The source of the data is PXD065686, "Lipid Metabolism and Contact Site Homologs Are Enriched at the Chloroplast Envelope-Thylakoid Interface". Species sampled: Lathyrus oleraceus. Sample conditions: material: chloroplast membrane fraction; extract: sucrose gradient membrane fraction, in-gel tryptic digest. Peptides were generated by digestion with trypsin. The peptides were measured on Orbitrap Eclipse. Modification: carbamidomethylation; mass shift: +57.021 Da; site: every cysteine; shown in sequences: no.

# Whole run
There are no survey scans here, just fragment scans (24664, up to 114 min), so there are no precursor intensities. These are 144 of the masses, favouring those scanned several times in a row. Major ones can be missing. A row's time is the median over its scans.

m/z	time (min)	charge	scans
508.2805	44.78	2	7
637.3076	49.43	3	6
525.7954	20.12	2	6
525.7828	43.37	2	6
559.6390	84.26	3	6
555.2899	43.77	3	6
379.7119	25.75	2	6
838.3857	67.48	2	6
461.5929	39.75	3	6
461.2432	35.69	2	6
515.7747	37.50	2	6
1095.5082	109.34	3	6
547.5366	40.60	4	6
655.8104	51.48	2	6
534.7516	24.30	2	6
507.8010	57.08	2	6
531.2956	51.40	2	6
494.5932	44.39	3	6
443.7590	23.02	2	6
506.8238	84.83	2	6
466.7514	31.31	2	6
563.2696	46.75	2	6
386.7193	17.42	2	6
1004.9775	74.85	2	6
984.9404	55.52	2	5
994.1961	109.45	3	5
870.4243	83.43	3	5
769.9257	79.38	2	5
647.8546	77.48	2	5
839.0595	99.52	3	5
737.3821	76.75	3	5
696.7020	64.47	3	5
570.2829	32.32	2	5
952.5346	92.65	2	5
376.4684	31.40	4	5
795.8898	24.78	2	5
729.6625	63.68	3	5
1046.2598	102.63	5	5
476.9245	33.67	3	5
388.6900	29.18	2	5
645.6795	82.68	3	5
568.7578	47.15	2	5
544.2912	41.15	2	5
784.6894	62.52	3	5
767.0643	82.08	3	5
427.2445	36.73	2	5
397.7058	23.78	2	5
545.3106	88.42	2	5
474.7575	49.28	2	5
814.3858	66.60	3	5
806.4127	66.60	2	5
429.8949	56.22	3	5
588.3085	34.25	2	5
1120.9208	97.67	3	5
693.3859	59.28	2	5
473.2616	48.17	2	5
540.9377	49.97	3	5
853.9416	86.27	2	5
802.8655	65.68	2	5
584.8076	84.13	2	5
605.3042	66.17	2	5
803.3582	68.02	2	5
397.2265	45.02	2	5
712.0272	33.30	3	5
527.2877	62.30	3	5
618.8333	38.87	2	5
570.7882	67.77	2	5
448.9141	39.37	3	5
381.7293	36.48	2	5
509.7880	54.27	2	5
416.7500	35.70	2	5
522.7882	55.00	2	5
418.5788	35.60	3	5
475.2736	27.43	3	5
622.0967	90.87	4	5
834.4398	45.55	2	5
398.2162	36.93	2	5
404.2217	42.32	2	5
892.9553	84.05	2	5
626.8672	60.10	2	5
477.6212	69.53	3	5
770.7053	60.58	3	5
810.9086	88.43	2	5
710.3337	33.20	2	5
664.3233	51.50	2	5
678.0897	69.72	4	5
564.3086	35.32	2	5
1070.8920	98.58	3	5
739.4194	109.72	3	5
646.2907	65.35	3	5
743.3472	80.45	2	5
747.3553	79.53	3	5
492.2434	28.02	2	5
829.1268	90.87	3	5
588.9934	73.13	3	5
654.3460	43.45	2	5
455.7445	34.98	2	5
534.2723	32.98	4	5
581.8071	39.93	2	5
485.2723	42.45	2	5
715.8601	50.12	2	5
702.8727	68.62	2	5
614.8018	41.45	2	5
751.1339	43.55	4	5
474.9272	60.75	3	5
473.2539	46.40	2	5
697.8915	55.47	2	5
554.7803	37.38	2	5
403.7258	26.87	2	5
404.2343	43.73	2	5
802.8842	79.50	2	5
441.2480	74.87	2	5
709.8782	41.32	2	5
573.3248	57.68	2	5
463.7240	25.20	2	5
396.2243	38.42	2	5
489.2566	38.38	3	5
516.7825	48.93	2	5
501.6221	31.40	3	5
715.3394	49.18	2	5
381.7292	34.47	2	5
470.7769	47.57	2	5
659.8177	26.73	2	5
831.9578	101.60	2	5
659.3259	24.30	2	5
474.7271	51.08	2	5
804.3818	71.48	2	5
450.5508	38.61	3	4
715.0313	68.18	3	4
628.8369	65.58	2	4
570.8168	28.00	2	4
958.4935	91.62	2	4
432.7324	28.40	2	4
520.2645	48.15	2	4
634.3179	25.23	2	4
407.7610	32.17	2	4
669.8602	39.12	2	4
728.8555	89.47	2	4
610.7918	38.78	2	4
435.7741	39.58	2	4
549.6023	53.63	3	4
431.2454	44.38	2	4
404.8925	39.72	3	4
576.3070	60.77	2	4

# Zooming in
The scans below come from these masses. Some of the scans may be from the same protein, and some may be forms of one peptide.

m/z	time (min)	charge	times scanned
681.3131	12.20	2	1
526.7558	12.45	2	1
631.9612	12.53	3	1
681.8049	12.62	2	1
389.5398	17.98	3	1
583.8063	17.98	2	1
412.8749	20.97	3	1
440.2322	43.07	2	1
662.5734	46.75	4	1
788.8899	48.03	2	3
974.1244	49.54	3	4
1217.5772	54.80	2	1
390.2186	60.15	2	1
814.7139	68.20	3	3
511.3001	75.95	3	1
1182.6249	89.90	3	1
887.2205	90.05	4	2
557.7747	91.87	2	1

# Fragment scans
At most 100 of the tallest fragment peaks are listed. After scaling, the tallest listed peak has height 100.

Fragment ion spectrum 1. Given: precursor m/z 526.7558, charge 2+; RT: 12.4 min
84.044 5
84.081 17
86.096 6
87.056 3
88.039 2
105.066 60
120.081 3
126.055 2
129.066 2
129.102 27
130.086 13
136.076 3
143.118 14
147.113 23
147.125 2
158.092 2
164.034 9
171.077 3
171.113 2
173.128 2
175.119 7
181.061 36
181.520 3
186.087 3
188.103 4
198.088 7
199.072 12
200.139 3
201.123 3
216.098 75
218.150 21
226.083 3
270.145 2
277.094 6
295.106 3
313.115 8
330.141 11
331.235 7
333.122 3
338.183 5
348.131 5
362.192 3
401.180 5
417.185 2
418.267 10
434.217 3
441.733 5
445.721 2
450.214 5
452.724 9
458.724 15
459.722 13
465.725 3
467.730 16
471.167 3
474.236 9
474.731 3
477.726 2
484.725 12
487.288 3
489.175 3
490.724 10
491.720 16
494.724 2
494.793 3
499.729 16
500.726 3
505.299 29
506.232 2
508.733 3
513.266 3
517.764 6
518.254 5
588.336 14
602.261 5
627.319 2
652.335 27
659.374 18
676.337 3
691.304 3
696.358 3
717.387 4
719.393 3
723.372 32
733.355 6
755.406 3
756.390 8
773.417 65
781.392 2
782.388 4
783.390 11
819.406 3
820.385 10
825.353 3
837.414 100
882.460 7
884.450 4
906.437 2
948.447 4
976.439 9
Possible sequences: {"SQNAM[+15.9949]SSLAK": 0.99}
Source protein: Pentatricopeptide repeat-containing protein (KIW84_014756, A0A9D5BNI2)
Fragment annotation: immonium Q-NH3 at 84.044, immonium K-NH3 at 84.081, immonium L/I at 86.096, immonium N at 87.056, y1-H2O at 129.102, y1-NH3 at 130.086, y1 at 147.113, int NA-CO at 158.092, int NA at 186.087, a2 at 188.103, b2-H2O at 198.088, b2-NH3 at 199.072, y2-H2O at 200.139, y2-NH3 at 201.123, b2 at 216.098, y2 at 218.150, b3-NH3 at 313.115, b3 at 330.141, y3 at 331.235, int NAM[+15.9949] at 333.122, y7++ at 362.192, b4 at 401.180, y4 at 418.267, y9-H2O++ at 474.236, y9-NH3++ at 474.731, y5-H2O at 487.288, y5 at 505.299, y6-CH4SO at 588.336, y6 at 652.335, y7-CH4SO at 659.374, y7 at 723.372, y8-CH4SO at 773.417, y8-H2O at 819.406, y8-NH3 at 820.385, y8 at 837.414, y9-NH3 at 948.447

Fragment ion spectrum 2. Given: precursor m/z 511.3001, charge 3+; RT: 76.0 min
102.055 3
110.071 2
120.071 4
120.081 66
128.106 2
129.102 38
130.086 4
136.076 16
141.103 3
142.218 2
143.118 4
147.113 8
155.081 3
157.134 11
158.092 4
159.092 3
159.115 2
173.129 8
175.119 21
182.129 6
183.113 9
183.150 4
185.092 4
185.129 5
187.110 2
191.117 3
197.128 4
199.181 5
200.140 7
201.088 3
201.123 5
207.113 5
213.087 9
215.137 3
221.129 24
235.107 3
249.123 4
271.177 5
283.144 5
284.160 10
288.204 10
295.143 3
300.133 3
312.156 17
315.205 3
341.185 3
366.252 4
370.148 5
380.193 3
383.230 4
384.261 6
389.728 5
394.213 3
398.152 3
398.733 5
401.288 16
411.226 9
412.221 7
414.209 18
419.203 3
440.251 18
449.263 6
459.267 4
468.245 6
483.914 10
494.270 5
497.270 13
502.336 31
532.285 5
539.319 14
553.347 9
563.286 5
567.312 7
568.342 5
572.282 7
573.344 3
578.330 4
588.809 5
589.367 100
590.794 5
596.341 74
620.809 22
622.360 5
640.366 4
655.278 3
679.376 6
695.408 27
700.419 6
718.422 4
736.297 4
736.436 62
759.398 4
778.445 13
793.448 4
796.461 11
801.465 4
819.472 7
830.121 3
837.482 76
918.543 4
Possible sequences: {"GVKPDVVTFSTLIR": 0.99}
Source protein: Pentatricopeptide repeat-containing protein (KIW84_014756, A0A9D5BNI2)
Fragment annotation: immonium F at 120.081, a2 at 129.102, y1-NH3 at 158.092, int VT-CO at 173.129, y1 at 175.119, b4-NH3++ at 183.113, int PD-CO at 185.092, int TL-H2O at 197.128, int VT at 201.123, int FS-CO at 207.113, int PD at 213.087, int TL at 215.137, int TF-CO at 221.129, int FS at 235.107, int TF at 249.123, y2-NH3 at 271.177, y2 at 288.204, int PDV at 312.156, int KPD at 341.185, y3-NH3 at 384.261, b8-H2O++ at 389.728, b8++ at 398.733, y3 at 401.288, int PDVV at 411.226, int VKPD at 440.251, y12+++ at 459.267, b5 at 497.270, y4 at 502.336, y10-NH3++ at 567.312, a6 at 568.342, b6-H2O at 578.330, y5 at 589.367, b6 at 596.341, b7 at 695.408, y6-H2O at 718.422, y6 at 736.436, b8-H2O at 778.445, b8 at 796.461, y7-H2O at 819.472, y7 at 837.482, y8-H2O at 918.543

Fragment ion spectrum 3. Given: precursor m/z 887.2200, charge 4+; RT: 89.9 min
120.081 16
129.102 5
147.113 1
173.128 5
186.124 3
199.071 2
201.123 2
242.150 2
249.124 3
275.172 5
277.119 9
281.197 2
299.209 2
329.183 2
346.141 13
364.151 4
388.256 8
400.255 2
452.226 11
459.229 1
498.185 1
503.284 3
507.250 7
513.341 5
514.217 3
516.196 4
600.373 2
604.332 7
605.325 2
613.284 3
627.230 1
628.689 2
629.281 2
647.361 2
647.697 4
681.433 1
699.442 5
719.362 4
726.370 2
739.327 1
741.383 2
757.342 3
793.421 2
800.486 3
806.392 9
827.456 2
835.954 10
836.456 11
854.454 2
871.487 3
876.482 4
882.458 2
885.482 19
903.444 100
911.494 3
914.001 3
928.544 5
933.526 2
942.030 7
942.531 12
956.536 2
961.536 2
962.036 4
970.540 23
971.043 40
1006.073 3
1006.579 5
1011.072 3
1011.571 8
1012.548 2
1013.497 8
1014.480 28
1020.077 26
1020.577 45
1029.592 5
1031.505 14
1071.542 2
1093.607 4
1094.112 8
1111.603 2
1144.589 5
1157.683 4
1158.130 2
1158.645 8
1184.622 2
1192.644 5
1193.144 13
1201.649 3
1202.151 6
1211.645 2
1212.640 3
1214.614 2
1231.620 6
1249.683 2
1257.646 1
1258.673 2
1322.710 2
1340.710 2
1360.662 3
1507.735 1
Possible sequences: {"GKITLSVTQTKPETGEVIGVFESIQPSDTDLGAK": 0.99}
Source protein: Oxygen-evolving enhancer protein 1, chloroplastic (PSBO, P14226)
Fragment annotation: immonium F at 120.081, y1-H2O at 129.102, y1 at 147.113, b2 at 186.124, y2-NH3 at 201.123, int IQ at 242.150, int FE-CO at 249.124, y3 at 275.172, int FE at 277.119, b3-H2O at 281.197, b3 at 299.209, int VTQ at 329.183, int FES-H2O at 346.141, int FES at 364.151, y4 at 388.256, b4 at 400.255, y9++ at 452.226, y5 at 503.284, y10-H2O++ at 507.250, b5 at 513.341, int PETGE at 514.217, int PSDTD at 516.196, b6 at 600.373, y6 at 604.332, int PETGEV at 613.284, int PSDTDL at 629.281, b19+++ at 647.361, b19+++ 13C at 647.697, b7-H2O at 681.433, b7 at 699.442, y7 at 719.362, b8 at 800.486, y8 at 806.392, b16++ at 835.954, b16++ 13C at 836.456, b17-H2O++ at 876.482, b17++ at 885.482, y9 at 903.444, b9 at 928.544, b18-NH3++ at 933.526, b18++ at 942.030, b18++ 13C at 942.531, b19-H2O++ at 961.536, b19-NH3++ at 962.036, b19++ at 970.540, b19++ 13C at 971.043, b20-H2O++ at 1011.072, y10-H2O at 1013.497, y10-NH3 at 1014.480, b20++ at 1020.077, b20++ 13C at 1020.577, b10 at 1029.592, y10 at 1031.505, b21++ at 1093.607, b21++ 13C at 1094.112, y11 at 1144.589, b11 at 1157.683, b22++ at 1158.130, b23-H2O++ at 1192.644, b23-NH3++ at 1193.144, b23++ at 1201.649, b23++ 13C at 1202.151, y12 at 1231.620, b24-NH3++ at 1249.683, y13 at 1360.662, y14 at 1507.735

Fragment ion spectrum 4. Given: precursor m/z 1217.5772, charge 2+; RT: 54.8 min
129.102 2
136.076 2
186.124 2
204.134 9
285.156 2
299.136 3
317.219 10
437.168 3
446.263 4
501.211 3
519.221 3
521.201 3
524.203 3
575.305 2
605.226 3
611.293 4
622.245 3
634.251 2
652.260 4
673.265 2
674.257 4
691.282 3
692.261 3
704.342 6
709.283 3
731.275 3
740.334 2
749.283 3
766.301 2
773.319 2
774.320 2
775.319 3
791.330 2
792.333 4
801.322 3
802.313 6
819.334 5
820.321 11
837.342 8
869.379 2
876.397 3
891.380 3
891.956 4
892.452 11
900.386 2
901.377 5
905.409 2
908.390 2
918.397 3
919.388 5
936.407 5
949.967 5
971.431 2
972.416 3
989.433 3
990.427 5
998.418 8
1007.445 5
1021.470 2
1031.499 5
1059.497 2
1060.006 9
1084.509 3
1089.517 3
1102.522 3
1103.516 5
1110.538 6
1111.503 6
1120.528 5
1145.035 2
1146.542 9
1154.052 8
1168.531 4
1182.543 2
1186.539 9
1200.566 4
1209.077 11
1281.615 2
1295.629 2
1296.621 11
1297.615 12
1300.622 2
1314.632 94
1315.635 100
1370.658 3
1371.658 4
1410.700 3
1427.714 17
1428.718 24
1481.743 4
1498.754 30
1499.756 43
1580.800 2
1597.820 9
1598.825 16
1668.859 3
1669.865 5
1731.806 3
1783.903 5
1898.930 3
Possible sequences: {"GASTGYDNAVALPAGGRGDEEELGK": 0.99}
Source protein: Oxygen-evolving enhancer protein 1, chloroplastic (PSBO, P14226)
Fragment annotation: y1-H2O at 129.102, immonium Y at 136.076, y2-H2O at 186.124, y2 at 204.134, int NAV at 285.156, b4-H2O at 299.136, y3 at 317.219, int TGYD at 437.168, y4 at 446.263, b6-H2O at 519.221, y5 at 575.305, b7-H2O at 634.251, b7 at 652.260, y6 at 704.342, b8 at 766.301, b9-H2O at 819.334, b9-NH3 at 820.321, b9 at 837.342, y8 at 876.397, y18++ at 891.956, b10-H2O at 918.397, b10-NH3 at 919.388, b10 at 936.407, b11-H2O at 989.433, b11-NH3 at 990.427, b11 at 1007.445, y10 at 1089.517, b12-H2O at 1102.522, b12-H2O 13C at 1103.516, b12 at 1120.528, y23-NH3++ at 1145.035, y11 at 1146.542, b13-NH3 at 1200.566, parent-NH3++ at 1209.077, y13-H2O at 1296.621, y13-NH3 at 1297.615, y13 at 1314.632, y13 13C at 1315.635, y14-NH3 at 1410.700, y14 at 1427.714, y14 13C at 1428.718, y15 at 1498.754, y15 13C at 1499.756, y16-NH3 at 1580.800, y16 at 1597.820, y16 13C at 1598.825, y17 at 1668.859

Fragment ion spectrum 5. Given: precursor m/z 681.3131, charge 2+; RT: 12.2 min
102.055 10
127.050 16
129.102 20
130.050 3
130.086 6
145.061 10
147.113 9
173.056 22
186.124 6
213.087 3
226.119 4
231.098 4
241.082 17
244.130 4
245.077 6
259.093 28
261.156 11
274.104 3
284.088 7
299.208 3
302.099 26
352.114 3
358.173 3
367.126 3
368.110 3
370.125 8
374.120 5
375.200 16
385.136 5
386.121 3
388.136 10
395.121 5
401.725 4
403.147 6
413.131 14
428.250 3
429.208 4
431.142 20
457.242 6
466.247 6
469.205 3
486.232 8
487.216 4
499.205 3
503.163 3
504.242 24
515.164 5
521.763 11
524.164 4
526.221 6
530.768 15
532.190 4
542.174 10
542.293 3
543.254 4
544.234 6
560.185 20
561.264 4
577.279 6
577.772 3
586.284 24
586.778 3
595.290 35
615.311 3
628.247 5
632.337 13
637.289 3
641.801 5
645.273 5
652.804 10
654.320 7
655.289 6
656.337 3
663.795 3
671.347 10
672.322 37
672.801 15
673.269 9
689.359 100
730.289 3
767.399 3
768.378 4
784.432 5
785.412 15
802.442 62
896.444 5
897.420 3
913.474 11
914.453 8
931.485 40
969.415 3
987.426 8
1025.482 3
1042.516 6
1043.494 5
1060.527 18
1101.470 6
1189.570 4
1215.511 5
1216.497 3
Possible sequences: {"GDEEELGKENNK": 0.99}
Source protein: Oxygen-evolving enhancer protein 1, chloroplastic (PSBO, P14226)
Fragment annotation: immonium E at 102.055, y1-H2O at 129.102, y1-NH3 at 130.086, a2 at 145.061, y1 at 147.113, b2 at 173.056, int GK at 186.124, int EE-CO at 231.098, int EE-H2O at 241.082, y2-NH3 at 244.130, int DE at 245.077, int EE at 259.093, y2 at 261.156, a3 at 274.104, b3-H2O at 284.088, int LGK at 299.208, b3 at 302.099, y3-NH3 at 358.173, int EEE-H2O at 370.125, int DEE at 374.120, y3 at 375.200, int EEE at 388.136, y7++ at 401.725, a4 at 403.147, b4-H2O at 413.131, int ELGK at 428.250, int GKEN at 429.208, b4 at 431.142, y8-H2O++ at 457.242, y8++ at 466.247, y4-H2O at 486.232, y4-NH3 at 487.216, int DEEE at 503.163, y4 at 504.242, y9-H2O++ at 521.763, y9++ at 530.768, a5 at 532.190, b5-H2O at 542.174, b5 at 560.185, y10-H2O++ at 586.284, y10-NH3++ at 586.778, y10++ at 595.290, y5-NH3 at 615.311, y5 at 632.337, a6 at 645.273, y11++ at 652.804, y6-H2O at 671.347, parent-NH3++ at 672.801, b6 at 673.269, y6 at 689.359, b7 at 730.289, y7-H2O at 784.432, y7-NH3 at 785.412, y7 at 802.442, y8-H2O at 913.474, y8-NH3 at 914.453, y8 at 931.485, b9-H2O at 969.415, b9 at 987.426, y9-H2O at 1042.516, y9-NH3 at 1043.494, y9 at 1060.527, b10 at 1101.470, y10 at 1189.570, b11 at 1215.511

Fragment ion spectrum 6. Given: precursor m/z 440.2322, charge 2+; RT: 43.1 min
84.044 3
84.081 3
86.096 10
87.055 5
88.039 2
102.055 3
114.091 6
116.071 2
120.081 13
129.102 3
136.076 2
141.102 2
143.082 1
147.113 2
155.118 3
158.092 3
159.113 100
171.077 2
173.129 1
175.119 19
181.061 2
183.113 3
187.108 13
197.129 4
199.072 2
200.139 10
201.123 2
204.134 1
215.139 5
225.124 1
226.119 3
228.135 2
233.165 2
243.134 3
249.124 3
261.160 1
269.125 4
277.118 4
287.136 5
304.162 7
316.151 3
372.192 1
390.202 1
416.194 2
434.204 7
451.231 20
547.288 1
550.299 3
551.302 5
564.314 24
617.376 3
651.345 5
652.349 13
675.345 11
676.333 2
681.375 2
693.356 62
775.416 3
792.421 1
Possible sequences: {"SVELFER": 0.99}
Source protein: Pentatricopeptide repeat-containing protein (KIW84_014756, A0A9D5BNI2)
Fragment annotation: immonium E-H2O at 84.044, immonium L/I at 86.096, immonium E at 102.055, immonium F at 120.081, y1-NH3 at 158.092, a2 at 159.113, y1 at 175.119, b2 at 187.108, int EL-CO at 215.139, int EL-H2O at 225.124, int LF-CO at 233.165, int EL at 243.134, int FE-CO at 249.124, int LF at 261.160, int FE at 277.118, y2-NH3 at 287.136, y2 at 304.162, b3 at 316.151, int ELF-H2O at 372.192, int ELF at 390.202, y3-NH3 at 434.204, y3 at 451.231, y4-NH3 at 547.288, y4 at 564.314, y5-H2O at 675.345, y5-NH3 at 676.333, y5 at 693.356, y6 at 792.421

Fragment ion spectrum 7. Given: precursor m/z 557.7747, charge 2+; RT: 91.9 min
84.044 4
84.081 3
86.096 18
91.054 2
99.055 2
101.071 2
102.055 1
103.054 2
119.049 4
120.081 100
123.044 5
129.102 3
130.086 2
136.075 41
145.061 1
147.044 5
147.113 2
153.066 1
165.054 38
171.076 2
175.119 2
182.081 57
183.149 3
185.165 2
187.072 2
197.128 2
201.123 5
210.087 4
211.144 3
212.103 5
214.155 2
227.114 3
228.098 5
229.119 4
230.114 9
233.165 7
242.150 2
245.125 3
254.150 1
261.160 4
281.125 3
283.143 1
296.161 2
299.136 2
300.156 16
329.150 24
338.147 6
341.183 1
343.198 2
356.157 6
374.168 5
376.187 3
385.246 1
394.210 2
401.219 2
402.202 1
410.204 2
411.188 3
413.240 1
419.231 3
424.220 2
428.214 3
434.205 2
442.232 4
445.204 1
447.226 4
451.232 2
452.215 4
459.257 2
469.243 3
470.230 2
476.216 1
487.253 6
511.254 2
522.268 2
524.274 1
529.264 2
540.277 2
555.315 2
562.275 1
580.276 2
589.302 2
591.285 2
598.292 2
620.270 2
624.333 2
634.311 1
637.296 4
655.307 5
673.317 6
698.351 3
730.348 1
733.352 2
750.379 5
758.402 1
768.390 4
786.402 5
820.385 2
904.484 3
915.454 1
Possible sequences: {"GSTQIADLFY": 0.99}
Source protein: Pentatricopeptide repeat-containing protein (KIW84_014756, A0A9D5BNI2)
Fragment annotation: immonium Q-NH3 at 84.044, immonium L/I at 86.096, immonium Q at 101.071, immonium F at 120.081, immonium Y at 136.075, b2 at 145.061, y1 at 182.081, int AD at 187.072, int DL-CO at 201.123, int TQ-H2O at 212.103, int QI-CO at 214.155, b3-H2O at 228.098, int DL at 229.119, int TQ at 230.114, int LF-CO at 233.165, int QI at 242.150, int LF at 261.160, int IAD at 300.156, y2 at 329.150, int TQI at 343.198, b4-H2O at 356.157, b4 at 374.168, int DLF at 376.187, int IADL at 413.240, int QIAD at 428.214, y3 at 442.232, int ADLF at 447.226, a5 at 459.257, b5-H2O at 469.243, b5-NH3 at 470.230, b5 at 487.253, b6-H2O at 540.277, b7-H2O at 655.307, b7 at 673.317, a8 at 758.402, b8-H2O at 768.390, b8 at 786.402, b9-H2O at 915.454

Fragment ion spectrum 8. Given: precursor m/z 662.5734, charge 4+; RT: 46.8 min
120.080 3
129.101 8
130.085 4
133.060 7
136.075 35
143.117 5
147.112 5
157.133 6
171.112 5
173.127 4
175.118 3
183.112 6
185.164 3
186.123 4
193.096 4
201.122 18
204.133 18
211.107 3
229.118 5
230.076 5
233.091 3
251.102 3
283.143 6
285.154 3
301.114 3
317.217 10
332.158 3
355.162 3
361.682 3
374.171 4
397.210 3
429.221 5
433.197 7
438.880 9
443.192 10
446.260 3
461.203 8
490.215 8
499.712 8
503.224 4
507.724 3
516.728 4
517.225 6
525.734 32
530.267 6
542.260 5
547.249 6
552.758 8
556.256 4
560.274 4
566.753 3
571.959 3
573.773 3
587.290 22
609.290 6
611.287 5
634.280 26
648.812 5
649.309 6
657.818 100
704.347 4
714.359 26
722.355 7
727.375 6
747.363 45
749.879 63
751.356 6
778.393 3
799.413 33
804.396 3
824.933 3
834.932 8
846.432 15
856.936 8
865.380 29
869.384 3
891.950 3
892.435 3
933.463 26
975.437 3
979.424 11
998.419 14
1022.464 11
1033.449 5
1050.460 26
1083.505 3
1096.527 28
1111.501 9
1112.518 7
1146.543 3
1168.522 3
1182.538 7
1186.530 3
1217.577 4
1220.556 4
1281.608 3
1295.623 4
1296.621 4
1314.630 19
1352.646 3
Against scan 4, the neutral mass is about 213.12 Da heavier. The peaks in common include that scan's y2, y3, y4, y6, y11, y13 and y18++. Moved by the same mass: scan 4's b7 to 865.380 (b9 here), b8 to 979.424 (b10 here), b9 to 1050.460 (b11 here), b11 to 1220.556 (b13 here).
Possible sequences: {"GRGASTGYDNAVALPAGGRGDEEELGK": 0.99}
Source protein: Oxygen-evolving enhancer protein 1, chloroplastic (PSBO, P14226)
Fragment annotation: y1-H2O at 129.101, y1-NH3 at 130.085, immonium Y at 136.075, int AV-CO at 143.117, y1 at 147.112, int AV at 171.112, y2-H2O at 186.123, y2 at 204.133, int DN at 230.076, int NAV at 285.154, int DNA at 301.114, y3 at 317.217, b5 at 429.221, b9++ at 433.197, y13+++ at 438.880, y4 at 446.260, b10++ at 490.215, b11-H2O++ at 516.728, b11-NH3++ at 517.225, b11++ at 525.734, b6 at 530.267, b12-NH3++ at 566.753, y11++ at 573.773, b7 at 587.290, y12++ at 609.290, y13-H2O++ at 648.812, y13-NH3++ at 649.309, y13++ at 657.818, y6 at 704.347, y14++ at 714.359, y15++ at 749.879, y16++ at 799.413, y17++ at 834.932, b9 at 865.380, y18++ at 891.950, b10 at 979.424, a11 at 1022.464, b11 at 1050.460, y11 at 1146.543, y12 at 1217.577, b13 at 1220.556, y26++ at 1295.623, y13-H2O at 1296.621, y13 at 1314.630

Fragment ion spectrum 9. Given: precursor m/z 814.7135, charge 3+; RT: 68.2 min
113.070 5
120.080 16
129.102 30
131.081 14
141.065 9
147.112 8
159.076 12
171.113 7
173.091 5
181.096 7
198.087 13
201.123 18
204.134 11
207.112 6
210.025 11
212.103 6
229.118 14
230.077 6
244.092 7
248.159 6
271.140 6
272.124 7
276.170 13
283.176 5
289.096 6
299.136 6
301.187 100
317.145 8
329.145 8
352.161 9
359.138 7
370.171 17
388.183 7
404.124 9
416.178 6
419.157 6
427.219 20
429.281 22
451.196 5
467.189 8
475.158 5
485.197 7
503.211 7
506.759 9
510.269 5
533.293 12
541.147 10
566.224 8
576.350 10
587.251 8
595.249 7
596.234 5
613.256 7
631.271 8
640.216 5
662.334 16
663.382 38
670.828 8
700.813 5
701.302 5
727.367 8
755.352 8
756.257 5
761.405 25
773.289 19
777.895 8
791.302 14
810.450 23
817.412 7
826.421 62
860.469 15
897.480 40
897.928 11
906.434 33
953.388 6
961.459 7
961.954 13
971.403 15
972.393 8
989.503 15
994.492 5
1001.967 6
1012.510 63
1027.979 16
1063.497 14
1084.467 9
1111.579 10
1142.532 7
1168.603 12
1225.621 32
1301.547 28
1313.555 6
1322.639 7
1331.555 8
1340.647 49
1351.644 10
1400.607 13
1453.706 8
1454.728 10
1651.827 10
Possible sequences: {"GTGTAN[+0.9840]QCPTIDGGVDSFSFKPGK": 0.90, "GTGTANQ[+0.9840]CPTIDGGVDSFSFKPGK": 0.10}
Localization is not certain.
Source protein: Oxygen-evolving enhancer protein 1, chloroplastic (PSBO, P14226)
Fragment annotation under the best match: immonium F at 120.080, y1-H2O at 129.102, a2 at 131.081, b2-H2O at 141.065, y1 at 147.112, b2 at 159.076, int TA at 173.091, b3-H2O at 198.087, int ID-CO at 201.123, y2 at 204.134, int ID at 229.118, int DGG at 230.077, int N[+0.9840]Q at 244.092, int GVD at 272.124, int FK at 276.170, y3-H2O at 283.176, int QC at 289.096, b4-H2O at 299.136, y3 at 301.187, b4 at 317.145, int DGGV at 329.145, int CPT at 359.138, b5-H2O at 370.171, b5 at 388.183, int N[+0.9840]QC at 404.124, int TAN[+0.9840]Q at 416.178, int PTID at 427.219, y4 at 429.281, int AN[+0.9840]QC at 475.158, b6-H2O at 485.197, b6 at 503.211, y9++ at 506.759, int FSFK at 510.269, y5 at 576.350, b7-H2O at 613.256, b7 at 631.271, y6 at 663.382, y13++ at 670.828, y14++ at 727.367, b8-H2O at 773.289, y15++ at 777.895, b8 at 791.302, y7 at 810.450, y16-H2O++ at 817.412, y16++ at 826.421, y8 at 897.480, y17-NH3++ at 897.928, y17++ at 906.434, y18-H2O++ at 961.459, y18-NH3++ at 961.954, y9-H2O at 994.492, y9 at 1012.510, y19++ at 1027.979, y20++ at 1063.497, b11-H2O at 1084.467, y10 at 1111.579, y22++ at 1142.532, y11 at 1168.603, y12 at 1225.621, b14-H2O at 1313.555, y13-H2O at 1322.639, b14 at 1331.555, y13 at 1340.647, y16 at 1651.827

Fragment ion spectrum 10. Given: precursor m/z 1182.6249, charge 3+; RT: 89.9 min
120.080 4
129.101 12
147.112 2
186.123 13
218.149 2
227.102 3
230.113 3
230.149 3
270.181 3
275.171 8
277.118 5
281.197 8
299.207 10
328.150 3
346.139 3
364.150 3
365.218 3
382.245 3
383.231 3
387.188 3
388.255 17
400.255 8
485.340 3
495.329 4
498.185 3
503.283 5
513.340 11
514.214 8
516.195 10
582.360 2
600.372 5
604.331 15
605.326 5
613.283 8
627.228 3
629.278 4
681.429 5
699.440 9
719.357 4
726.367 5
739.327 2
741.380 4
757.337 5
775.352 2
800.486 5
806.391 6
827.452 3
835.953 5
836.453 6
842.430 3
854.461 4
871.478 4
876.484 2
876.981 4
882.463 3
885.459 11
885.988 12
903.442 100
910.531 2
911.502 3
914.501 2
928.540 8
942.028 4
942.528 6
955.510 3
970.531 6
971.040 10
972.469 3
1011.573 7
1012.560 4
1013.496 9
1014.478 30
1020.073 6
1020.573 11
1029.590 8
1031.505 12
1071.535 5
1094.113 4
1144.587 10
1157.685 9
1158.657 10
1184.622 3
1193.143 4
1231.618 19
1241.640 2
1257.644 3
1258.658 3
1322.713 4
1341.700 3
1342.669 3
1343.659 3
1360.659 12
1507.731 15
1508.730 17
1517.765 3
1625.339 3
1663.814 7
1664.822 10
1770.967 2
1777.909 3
The same neutral mass as scan 3, at another charge and at about the same time. Shared peaks include scan 3's y7, y8, y9, y10, y11, y12, y13 and y14.
Possible sequences: {"GKITLSVTQTKPETGEVIGVFESIQPSDTDLGAK": 0.99}
Source protein: Oxygen-evolving enhancer protein 1, chloroplastic (PSBO, P14226)
Fragment annotation: immonium F at 120.080, y1-H2O at 129.101, y1 at 147.112, b2 at 186.123, y2 at 218.149, int PE at 227.102, int TQ at 230.113, int TK at 230.149, int VIG at 270.181, y3 at 275.171, int FE at 277.118, b3-H2O at 281.197, b3 at 299.207, int PET at 328.150, int FES-H2O at 346.139, int FES at 364.150, b4-H2O at 382.245, b4-NH3 at 383.231, int TGEV at 387.188, y4 at 388.255, b4 at 400.255, b5-H2O at 495.329, y5 at 503.283, b5 at 513.340, int PETGE at 514.214, int PSDTD at 516.195, b6-H2O at 582.360, b6 at 600.372, y6 at 604.331, int PETGEV at 613.283, int PSDTDL at 629.278, b7-H2O at 681.429, b7 at 699.440, y7 at 719.357, b8 at 800.486, y8 at 806.391, b16++ at 835.953, b16++ 13C at 836.453, b17-H2O++ at 876.484, b17-NH3++ at 876.981, y9 at 903.442, b9-H2O at 910.531, b9 at 928.540, b18++ at 942.028, b18++ 13C at 942.528, b19++ at 970.531, b19++ 13C at 971.040, b10-H2O at 1011.573, b10-NH3 at 1012.560, y10-H2O at 1013.496, y10-NH3 at 1014.478, b20++ at 1020.073, b20++ 13C at 1020.573, b10 at 1029.590, y10 at 1031.505, y11 at 1144.587, b11 at 1157.685, y12 at 1231.618, y13 at 1360.659, y14 at 1507.731, y14 13C at 1508.730, y16 at 1663.814, y16 13C at 1664.822

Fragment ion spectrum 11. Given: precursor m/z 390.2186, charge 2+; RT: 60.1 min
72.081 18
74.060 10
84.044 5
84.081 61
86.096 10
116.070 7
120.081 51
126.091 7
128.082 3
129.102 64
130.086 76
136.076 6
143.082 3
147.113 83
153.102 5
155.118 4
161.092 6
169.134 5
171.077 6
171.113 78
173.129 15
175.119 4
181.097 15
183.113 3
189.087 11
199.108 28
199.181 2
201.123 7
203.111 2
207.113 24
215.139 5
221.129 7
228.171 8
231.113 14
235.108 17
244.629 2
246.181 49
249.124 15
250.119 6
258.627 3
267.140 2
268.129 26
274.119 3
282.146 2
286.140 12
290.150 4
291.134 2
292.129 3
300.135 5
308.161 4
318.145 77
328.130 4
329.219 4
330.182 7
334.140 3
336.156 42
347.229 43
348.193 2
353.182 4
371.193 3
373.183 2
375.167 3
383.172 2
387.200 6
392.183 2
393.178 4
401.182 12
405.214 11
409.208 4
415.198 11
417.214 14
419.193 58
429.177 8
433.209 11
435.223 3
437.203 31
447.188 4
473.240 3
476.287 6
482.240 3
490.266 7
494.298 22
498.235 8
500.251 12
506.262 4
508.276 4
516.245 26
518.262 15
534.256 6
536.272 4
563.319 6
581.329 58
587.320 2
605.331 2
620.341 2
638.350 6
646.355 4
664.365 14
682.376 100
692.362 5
Possible sequences: {"PTSFTVK": 0.99}
Source protein: Oxygen-evolving enhancer protein 1, chloroplastic (PSBO, P14226)
Fragment annotation: immonium V at 72.081, immonium T at 74.060, immonium K-NH3 at 84.081, immonium F at 120.081, y1-H2O at 129.102, y1-NH3 at 130.086, y1 at 147.113, int TS-CO at 161.092, int TS-H2O at 171.077, a2 at 171.113, int TV-CO at 173.129, b2-H2O at 181.097, int TV-H2O at 183.113, int TS at 189.087, b2 at 199.108, int TV at 201.123, int SF-CO at 207.113, int FT-CO at 221.129, y2-H2O at 228.171, int FT-H2O at 231.113, int SF at 235.108, y2 at 246.181, int FT at 249.124, b3-H2O at 268.129, b3 at 286.140, int TSF-H2O at 318.145, y3-H2O at 329.219, int FTV-H2O at 330.182, int TSF at 336.156, y3 at 347.229, int FTV at 348.193, a4 at 405.214, b4-H2O at 415.198, b4 at 433.209, int SFTV at 435.223, int TSFT at 437.203, y4-H2O at 476.287, y4 at 494.298, a5 at 506.262, b5-H2O at 516.245, b5 at 534.256, y5-H2O at 563.319, y5 at 581.329, y6-H2O at 664.365, y6 at 682.376

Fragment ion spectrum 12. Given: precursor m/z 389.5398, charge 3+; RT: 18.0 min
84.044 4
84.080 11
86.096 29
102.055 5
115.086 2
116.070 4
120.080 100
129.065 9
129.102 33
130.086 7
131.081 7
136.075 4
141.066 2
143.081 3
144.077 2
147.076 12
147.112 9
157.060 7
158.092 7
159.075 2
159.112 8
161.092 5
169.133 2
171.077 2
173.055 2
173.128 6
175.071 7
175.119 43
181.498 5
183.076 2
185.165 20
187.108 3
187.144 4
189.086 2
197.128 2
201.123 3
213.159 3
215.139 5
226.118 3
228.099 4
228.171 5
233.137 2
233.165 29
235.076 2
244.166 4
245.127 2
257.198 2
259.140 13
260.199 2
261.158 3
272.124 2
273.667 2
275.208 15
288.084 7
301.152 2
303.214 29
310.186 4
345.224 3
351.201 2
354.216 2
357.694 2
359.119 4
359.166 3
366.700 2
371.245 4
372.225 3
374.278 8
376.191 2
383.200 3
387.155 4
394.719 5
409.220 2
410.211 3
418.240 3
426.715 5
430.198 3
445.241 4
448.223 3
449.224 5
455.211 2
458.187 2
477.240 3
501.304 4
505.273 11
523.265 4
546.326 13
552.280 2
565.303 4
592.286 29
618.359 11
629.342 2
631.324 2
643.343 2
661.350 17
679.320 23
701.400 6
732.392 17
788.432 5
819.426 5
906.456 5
Possible sequences: {"FLSSADGDVKK": 0.99}
Source protein: Pentatricopeptide repeat-containing protein (KIW84_014756, A0A9D5BNI2)
Fragment annotation: immonium K-NH3 at 84.080, immonium L/I at 86.096, immonium F at 120.080, y1-H2O at 129.102, y1-NH3 at 130.086, y1 at 147.112, a2 at 233.165, y2-H2O at 257.198, b2 at 261.158, int GDV at 272.124, y5++ at 273.667, y2 at 275.208, int DGD at 288.084, y7-H2O++ at 357.694, int ADGD at 359.119, y7++ at 366.700, y3 at 374.278, int DGDV at 387.155, y8++ at 410.211, y5 at 546.326, y6-H2O at 643.343, y6 at 661.350, y7 at 732.392, y8 at 819.426, y9 at 906.456

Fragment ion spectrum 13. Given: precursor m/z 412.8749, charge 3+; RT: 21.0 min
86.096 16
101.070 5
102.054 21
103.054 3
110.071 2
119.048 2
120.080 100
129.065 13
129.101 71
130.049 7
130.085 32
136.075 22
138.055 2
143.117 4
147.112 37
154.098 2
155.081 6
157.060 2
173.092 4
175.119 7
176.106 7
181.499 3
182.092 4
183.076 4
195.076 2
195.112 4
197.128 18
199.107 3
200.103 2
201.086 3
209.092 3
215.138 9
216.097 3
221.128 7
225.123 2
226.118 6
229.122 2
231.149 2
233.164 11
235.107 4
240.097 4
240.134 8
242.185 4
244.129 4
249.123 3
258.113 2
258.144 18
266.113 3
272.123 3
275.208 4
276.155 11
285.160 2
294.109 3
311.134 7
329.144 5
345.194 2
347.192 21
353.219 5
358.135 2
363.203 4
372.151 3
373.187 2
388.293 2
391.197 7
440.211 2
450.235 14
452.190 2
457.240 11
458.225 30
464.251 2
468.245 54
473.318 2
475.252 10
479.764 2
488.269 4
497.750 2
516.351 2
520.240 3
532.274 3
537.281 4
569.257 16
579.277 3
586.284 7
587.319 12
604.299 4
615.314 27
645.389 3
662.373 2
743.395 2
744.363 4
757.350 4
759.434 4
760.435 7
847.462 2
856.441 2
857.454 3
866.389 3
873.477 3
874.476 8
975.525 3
Possible sequences: {"EIKDFEQAEK": 0.99}
Source protein: Pentatricopeptide repeat-containing protein (KIW84_014756, A0A9D5BNI2)
Fragment annotation: immonium L/I at 86.096, immonium Q at 101.070, a1 at 102.054, immonium F at 120.080, y1-H2O at 129.101, y1-NH3 at 130.085, y1 at 147.112, int AE-CO at 173.092, int AE-H2O at 183.076, int QA at 200.103, int AE at 201.086, a2 at 215.138, b2-H2O at 225.123, y4-H2O++ at 229.122, int IK at 242.185, int KD at 244.129, y2-H2O at 258.144, y2 at 276.155, int EQA-H2O at 311.134, int EQA at 329.144, y3 at 347.192, b3-H2O at 353.219, int KDF at 391.197, y4-H2O at 457.240, y4-NH3 at 458.225, b4-H2O at 468.245, y4 at 475.252, y8++ at 497.750, int KDFE at 520.240, y5-H2O at 586.284, y5 at 604.299, b5-H2O at 615.314, b6-H2O at 744.363, y7 at 866.389

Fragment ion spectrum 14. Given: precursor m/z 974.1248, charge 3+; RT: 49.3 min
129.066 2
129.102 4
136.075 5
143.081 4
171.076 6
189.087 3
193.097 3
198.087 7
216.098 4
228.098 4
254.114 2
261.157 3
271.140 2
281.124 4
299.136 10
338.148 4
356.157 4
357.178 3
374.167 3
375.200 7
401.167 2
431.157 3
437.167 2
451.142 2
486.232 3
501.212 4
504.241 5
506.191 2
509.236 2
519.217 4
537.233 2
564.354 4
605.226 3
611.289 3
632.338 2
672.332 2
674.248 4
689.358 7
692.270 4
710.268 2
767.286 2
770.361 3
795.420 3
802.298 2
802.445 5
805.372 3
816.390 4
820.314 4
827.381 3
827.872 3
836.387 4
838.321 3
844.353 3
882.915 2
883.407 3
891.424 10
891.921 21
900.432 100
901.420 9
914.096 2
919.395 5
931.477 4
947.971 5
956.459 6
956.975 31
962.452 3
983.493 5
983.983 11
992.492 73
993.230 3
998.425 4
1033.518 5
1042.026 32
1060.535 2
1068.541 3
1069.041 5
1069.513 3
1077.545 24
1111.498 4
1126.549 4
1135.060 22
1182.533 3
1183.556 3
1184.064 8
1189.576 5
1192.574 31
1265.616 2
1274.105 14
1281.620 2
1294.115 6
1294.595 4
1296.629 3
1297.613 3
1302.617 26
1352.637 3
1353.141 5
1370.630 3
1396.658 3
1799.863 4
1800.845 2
Against scan 5, the neutral mass is about 1558.74 Da heavier. Recurring here: that scan's y2, y3, y4, y5, y6, y7, y9 and y10.
Possible sequences: {"GASTGYDN[+0.9840]AVALPAGGRGDEEELGKENNK": 0.99}
Source protein: Oxygen-evolving enhancer protein 1, chloroplastic (PSBO, P14226)
Fragment annotation: b2 at 129.066, y1-H2O at 129.102, immonium Y at 136.075, int ST-H2O at 171.076, int ST at 189.087, b3-H2O at 198.087, b3 at 216.098, y2 at 261.157, b4-H2O at 299.136, b5-H2O at 356.157, int N[+0.9840]AVA at 357.178, b5 at 374.167, y3 at 375.200, int DN[+0.9840]AV at 401.167, int TGYD at 437.167, y4-H2O at 486.232, y4 at 504.241, a6 at 509.236, b6-H2O at 519.217, b6 at 537.233, y5 at 632.338, y6-NH3 at 672.332, y6 at 689.358, b8 at 767.286, y7 at 802.445, y15++ at 816.390, b9-H2O at 820.314, b9 at 838.321, y17-H2O++ at 891.424, y17-NH3++ at 891.921, y17++ at 900.432, y18-H2O++ at 947.971, y18++ at 956.975, y19-H2O++ at 983.493, y19-NH3++ at 983.983, y19++ at 992.492, y20-NH3++ at 1033.518, y20++ at 1042.026, y9 at 1060.535, y21-H2O++ at 1068.541, y21-NH3++ at 1069.041, y21++ at 1077.545, y22-NH3++ at 1126.549, y22++ at 1135.060, y23-NH3++ at 1184.064, y10 at 1189.576, y23++ at 1192.574, y24++ at 1274.105, y25-NH3++ at 1294.115, y25++ at 1302.617, y26++ at 1353.141, y27++ at 1396.658, y17 at 1799.863

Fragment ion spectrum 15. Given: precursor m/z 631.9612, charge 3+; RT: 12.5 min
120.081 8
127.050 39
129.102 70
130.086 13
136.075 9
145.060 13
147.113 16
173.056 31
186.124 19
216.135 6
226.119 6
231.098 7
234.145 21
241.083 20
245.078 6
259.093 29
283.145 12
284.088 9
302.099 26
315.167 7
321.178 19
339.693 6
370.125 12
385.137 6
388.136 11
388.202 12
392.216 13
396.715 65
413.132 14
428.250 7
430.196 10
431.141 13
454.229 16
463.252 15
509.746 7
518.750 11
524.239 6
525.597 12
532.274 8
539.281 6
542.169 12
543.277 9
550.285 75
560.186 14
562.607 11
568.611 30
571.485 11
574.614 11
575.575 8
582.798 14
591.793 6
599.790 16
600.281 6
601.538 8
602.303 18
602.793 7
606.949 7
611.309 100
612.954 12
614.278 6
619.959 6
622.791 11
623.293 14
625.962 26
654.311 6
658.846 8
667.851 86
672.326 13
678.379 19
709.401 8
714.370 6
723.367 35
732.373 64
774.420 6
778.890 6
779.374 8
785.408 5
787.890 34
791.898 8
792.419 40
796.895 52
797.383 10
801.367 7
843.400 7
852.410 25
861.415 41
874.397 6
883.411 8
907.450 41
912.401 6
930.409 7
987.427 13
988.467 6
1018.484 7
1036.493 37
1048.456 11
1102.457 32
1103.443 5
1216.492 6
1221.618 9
Compared with scan 5, the neutral mass is about 532.25 Da heavier. The peaks in common include scan 5's b2, b3, b4, b5, b9 and y1. Shifted by that mass, divided by the ion's charge: that scan's y3 to 907.450 (y9 here), y4 to 1036.493 (y10 here), y6 to 1221.618 (y12 here), y7++ to 667.851 (y13++ here), y8++ to 732.373 (y14++ here).
Possible sequences: {"GDEEELGKEN[+0.9840]NKSAASSK": 0.99}
Source protein: Oxygen-evolving enhancer protein 1, chloroplastic (PSBO, P14226)
Fragment annotation: y1-H2O at 129.102, y1-NH3 at 130.086, a2 at 145.060, y1 at 147.113, b2 at 173.056, int GK at 186.124, y2-H2O at 216.135, int EE-CO at 231.098, y2 at 234.145, int EE-H2O at 241.083, int DE at 245.078, int EE at 259.093, b3-H2O at 284.088, b3 at 302.099, int GKE at 315.167, y3 at 321.178, y7++ at 339.693, int EEE-H2O at 370.125, int EEE at 388.136, y8-NH3++ at 388.202, y4 at 392.216, y8++ at 396.715, b4-H2O at 413.132, int ELGK at 428.250, int GKEN[+0.9840] at 430.196, b4 at 431.141, y9++ at 454.229, y5 at 463.252, y10-H2O++ at 509.746, y10++ at 518.750, y6-H2O at 532.274, b5-H2O at 542.169, y6 at 550.285, b5 at 560.186, y16+++ at 574.614, y11++ at 582.798, y12-H2O++ at 602.303, y12-NH3++ at 602.793, y12++ at 611.309, y17+++ at 612.954, parent-H2O+++ at 625.962, y13-H2O++ at 658.846, y13++ at 667.851, y7 at 678.379, y14-H2O++ at 723.367, y14++ at 732.373, y8-H2O at 774.420, y15-H2O++ at 787.890, y8 at 792.419, y15++ at 796.895, y16-H2O++ at 852.410, y16++ at 861.415, y9 at 907.450, b9 at 987.427, y10-H2O at 1018.484, y10 at 1036.493, b10 at 1102.457, b11 at 1216.492, y12 at 1221.618

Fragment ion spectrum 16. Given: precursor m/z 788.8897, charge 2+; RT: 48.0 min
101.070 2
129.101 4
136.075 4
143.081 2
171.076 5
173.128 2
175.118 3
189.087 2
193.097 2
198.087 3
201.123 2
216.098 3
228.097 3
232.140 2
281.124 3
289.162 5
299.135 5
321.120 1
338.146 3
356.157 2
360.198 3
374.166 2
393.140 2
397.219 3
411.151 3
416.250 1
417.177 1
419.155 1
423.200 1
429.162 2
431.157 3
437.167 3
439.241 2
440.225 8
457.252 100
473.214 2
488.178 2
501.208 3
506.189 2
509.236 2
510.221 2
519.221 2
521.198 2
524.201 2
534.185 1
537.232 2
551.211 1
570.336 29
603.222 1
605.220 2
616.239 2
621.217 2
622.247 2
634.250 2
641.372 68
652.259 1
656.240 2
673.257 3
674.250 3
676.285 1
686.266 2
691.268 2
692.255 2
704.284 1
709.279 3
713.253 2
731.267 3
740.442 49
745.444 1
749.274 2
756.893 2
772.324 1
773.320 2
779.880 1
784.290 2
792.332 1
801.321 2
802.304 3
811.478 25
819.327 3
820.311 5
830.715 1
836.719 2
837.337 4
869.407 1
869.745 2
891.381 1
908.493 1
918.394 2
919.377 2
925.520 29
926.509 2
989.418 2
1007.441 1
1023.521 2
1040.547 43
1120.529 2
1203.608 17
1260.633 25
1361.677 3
Against scan 4, the neutral mass is about 857.37 Da lighter. The peaks in common include that scan's b7, b9, b11 and b12. Moved by the same mass: scan 4's y10 to 232.140 (y2 here), y11 to 289.162 (y3 here), y13 to 457.252 (y5 here), y14 to 570.336 (y6 here), y15 to 641.372 (y7 here).
Possible sequences: {"GASTGYDNAVALPAGGR": 0.99}
Source protein: Oxygen-evolving enhancer protein 1, chloroplastic (PSBO, P14226)
Fragment annotation: a2 at 101.070, immonium Y at 136.075, int ST-H2O at 171.076, y1 at 175.118, int ST at 189.087, b3-H2O at 198.087, b3 at 216.098, y2 at 232.140, y3 at 289.162, b4-H2O at 299.135, b5-H2O at 356.157, y4 at 360.198, b5 at 374.166, int YDN at 393.140, int TGYD at 437.167, y5-NH3 at 440.225, y5 at 457.252, a6 at 509.236, b6-H2O at 519.221, b6 at 537.232, y6 at 570.336, b7-H2O at 634.250, y7 at 641.372, b7 at 652.259, y8 at 740.442, b8-NH3 at 749.274, parent-H2O++ at 779.880, y9 at 811.478, b9-H2O at 819.327, b9-NH3 at 820.311, b9 at 837.337, y10-NH3 at 908.493, b10-H2O at 918.394, b10-NH3 at 919.377, y10 at 925.520, b11 at 1007.441, y11-NH3 at 1023.521, y11 at 1040.547, b12 at 1120.529, y12 at 1203.608, y13 at 1260.633, y14 at 1361.677

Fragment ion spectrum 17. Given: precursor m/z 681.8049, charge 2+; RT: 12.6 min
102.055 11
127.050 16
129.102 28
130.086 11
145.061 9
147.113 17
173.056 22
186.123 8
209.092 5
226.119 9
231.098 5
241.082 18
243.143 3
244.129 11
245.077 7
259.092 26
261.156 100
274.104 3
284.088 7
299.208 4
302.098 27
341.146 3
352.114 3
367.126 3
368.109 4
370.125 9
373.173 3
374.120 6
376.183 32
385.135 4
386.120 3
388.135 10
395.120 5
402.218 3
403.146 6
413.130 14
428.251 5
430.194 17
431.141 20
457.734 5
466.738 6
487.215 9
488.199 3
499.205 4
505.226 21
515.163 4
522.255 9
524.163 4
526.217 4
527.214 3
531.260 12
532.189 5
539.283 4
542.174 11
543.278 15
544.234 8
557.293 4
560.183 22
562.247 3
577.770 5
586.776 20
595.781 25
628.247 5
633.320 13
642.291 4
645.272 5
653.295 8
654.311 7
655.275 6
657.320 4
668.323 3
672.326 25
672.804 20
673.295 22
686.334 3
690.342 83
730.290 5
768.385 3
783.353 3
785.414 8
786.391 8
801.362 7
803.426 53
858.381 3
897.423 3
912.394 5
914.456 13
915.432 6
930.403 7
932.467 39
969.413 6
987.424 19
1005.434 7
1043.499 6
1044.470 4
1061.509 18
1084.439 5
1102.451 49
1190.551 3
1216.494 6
Against scan 5, the neutral mass is about 0.98 Da heavier. Recurring here: scan 5's b2, b3, b4, b5, b7, b9, y1 and y2. Moved by the same mass: scan 5's b10 to 1102.451, b11 to 1216.494, y3 to 376.183, y4 to 505.226, y5 to 633.320.
Possible sequences: {"GDEEELGKEN[+0.9840]NK": 0.99}
Source protein: Oxygen-evolving enhancer protein 1, chloroplastic (PSBO, P14226)
Fragment annotation: immonium E at 102.055, y1-H2O at 129.102, y1-NH3 at 130.086, a2 at 145.061, y1 at 147.113, b2 at 173.056, int GK at 186.123, int EE-CO at 231.098, int EE-H2O at 241.082, y2-H2O at 243.143, y2-NH3 at 244.129, int DE at 245.077, int EE at 259.092, y2 at 261.156, a3 at 274.104, b3-H2O at 284.088, int LGK at 299.208, b3 at 302.098, int EEE-H2O at 370.125, int KEN[+0.9840] at 373.173, int DEE at 374.120, y3 at 376.183, int EEE at 388.135, y7++ at 402.218, a4 at 403.146, b4-H2O at 413.130, int ELGK at 428.251, int GKEN[+0.9840] at 430.194, b4 at 431.141, y8-H2O++ at 457.734, y8++ at 466.738, y4-H2O at 487.215, y4-NH3 at 488.199, y4 at 505.226, y9-H2O++ at 522.255, y9++ at 531.260, a5 at 532.189, b5-H2O at 542.174, b5 at 560.183, y10-H2O++ at 586.776, y10++ at 595.781, y5 at 633.320, y11++ at 653.295, y6-H2O at 672.326, parent-H2O++ at 672.804, parent-NH3++ at 673.295, y6 at 690.342, b7 at 730.290, y7-H2O at 785.414, y7 at 803.426, b8 at 858.381, y8-H2O at 914.456, y8 at 932.467, b9-H2O at 969.413, b9 at 987.424, y9-H2O at 1043.499, y9 at 1061.509, b10-H2O at 1084.439, b10 at 1102.451, y10 at 1190.551, b11 at 1216.494

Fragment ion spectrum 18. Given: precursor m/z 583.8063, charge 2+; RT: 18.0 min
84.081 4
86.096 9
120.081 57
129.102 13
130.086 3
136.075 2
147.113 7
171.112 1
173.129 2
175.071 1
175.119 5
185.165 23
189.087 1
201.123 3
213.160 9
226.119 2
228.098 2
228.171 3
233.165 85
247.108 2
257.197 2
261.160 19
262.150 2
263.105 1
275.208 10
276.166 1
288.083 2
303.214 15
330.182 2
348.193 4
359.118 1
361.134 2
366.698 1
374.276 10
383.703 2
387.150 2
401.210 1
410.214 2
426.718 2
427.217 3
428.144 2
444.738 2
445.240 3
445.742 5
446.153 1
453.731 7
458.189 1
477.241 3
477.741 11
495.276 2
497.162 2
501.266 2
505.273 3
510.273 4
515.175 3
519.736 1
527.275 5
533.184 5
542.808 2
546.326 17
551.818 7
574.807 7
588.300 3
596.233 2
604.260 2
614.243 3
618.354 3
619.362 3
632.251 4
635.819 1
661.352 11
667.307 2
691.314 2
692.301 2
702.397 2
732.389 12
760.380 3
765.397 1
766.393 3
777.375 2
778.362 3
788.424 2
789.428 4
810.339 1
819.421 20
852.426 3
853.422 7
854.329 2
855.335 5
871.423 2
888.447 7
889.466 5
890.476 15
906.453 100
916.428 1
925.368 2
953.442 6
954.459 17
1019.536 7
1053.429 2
Same neutral mass as scan 12, at another charge and at about the same time. Shared peaks include scan 12's y3, y5, y6, y7, y7++, y8, y8++ and y9.
Possible sequences: {"FLSSADGDVKK": 0.99}
Source protein: Pentatricopeptide repeat-containing protein (KIW84_014756, A0A9D5BNI2)
Fragment annotation: immonium K-NH3 at 84.081, immonium L/I at 86.096, immonium F at 120.081, y1-H2O at 129.102, y1-NH3 at 130.086, y1 at 147.113, int LS-CO at 173.129, int SS at 175.071, int LS at 201.123, int VK at 228.171, a2 at 233.165, y2-H2O at 257.197, b2 at 261.160, y2 at 275.208, int DGD at 288.083, b3-H2O at 330.182, b3 at 348.193, int ADGD at 359.118, int SSAD at 361.134, y7++ at 366.698, y3 at 374.276, int DGDV at 387.150, y8-H2O++ at 401.210, y8++ at 410.214, y9++ at 453.731, y10-H2O++ at 501.266, y10++ at 510.273, y5 at 546.326, parent-H2O++ at 574.807, y6 at 661.352, y7 at 732.389, y8 at 819.421, y9-H2O at 888.447, y9 at 906.453, y10 at 1019.536

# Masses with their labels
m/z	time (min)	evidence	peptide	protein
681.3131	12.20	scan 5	GDEEELGKENNK	PSBO
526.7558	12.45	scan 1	SQNAM[+15.9949]SSLAK	Pentatricopeptide repeat-containing protein (A0A9D5BNI2)
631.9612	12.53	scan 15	GDEEELGKEN[+0.9840]NKSAASSK	PSBO
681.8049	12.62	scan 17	GDEEELGKEN[+0.9840]NK	PSBO
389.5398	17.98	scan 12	FLSSADGDVKK	Pentatricopeptide repeat-containing protein (A0A9D5BNI2)
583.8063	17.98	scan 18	FLSSADGDVKK	Pentatricopeptide repeat-containing protein (A0A9D5BNI2)
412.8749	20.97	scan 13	EIKDFEQAEK	Pentatricopeptide repeat-containing protein (A0A9D5BNI2)
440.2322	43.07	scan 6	SVELFER	Pentatricopeptide repeat-containing protein (A0A9D5BNI2)
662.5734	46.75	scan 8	GRGASTGYDNAVALPAGGRGDEEELGK	PSBO
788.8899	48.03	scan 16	GASTGYDNAVALPAGGR	PSBO
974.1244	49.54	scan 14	GASTGYDN[+0.9840]AVALPAGGRGDEEELGKENNK	PSBO
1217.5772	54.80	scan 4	GASTGYDNAVALPAGGRGDEEELGK	PSBO
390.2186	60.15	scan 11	PTSFTVK	PSBO
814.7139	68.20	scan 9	GTGTAN[+0.9840]QCPTIDGGVDSFSFKPGK (site uncertain)	PSBO
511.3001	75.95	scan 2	GVKPDVVTFSTLIR	Pentatricopeptide repeat-containing protein (A0A9D5BNI2)
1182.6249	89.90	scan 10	GKITLSVTQTKPETGEVIGVFESIQPSDTDLGAK	PSBO
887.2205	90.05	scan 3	GKITLSVTQTKPETGEVIGVFESIQPSDTDLGAK	PSBO
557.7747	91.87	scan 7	GSTQIADLFY	Pentatricopeptide repeat-containing protein (A0A9D5BNI2)

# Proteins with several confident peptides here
- Scans 1, 2, 6, 7, 12, 13 and 18: 6 peptides of Pentatricopeptide repeat-containing protein (KIW84_014756, A0A9D5BNI2). These scans cover residues 80-89, 158-167, 176-189, 200-206, 518-528 and 665-674 of its 674 residues.
- Scans 3, 4, 5, 8, 9, 10, 11, 14, 15, 16 and 17: 9 peptides of Oxygen-evolving enhancer protein 1, chloroplastic (PSBO, P14226). These scans cover residues 103-126, 136-142 and 242-312 of its 329 residues.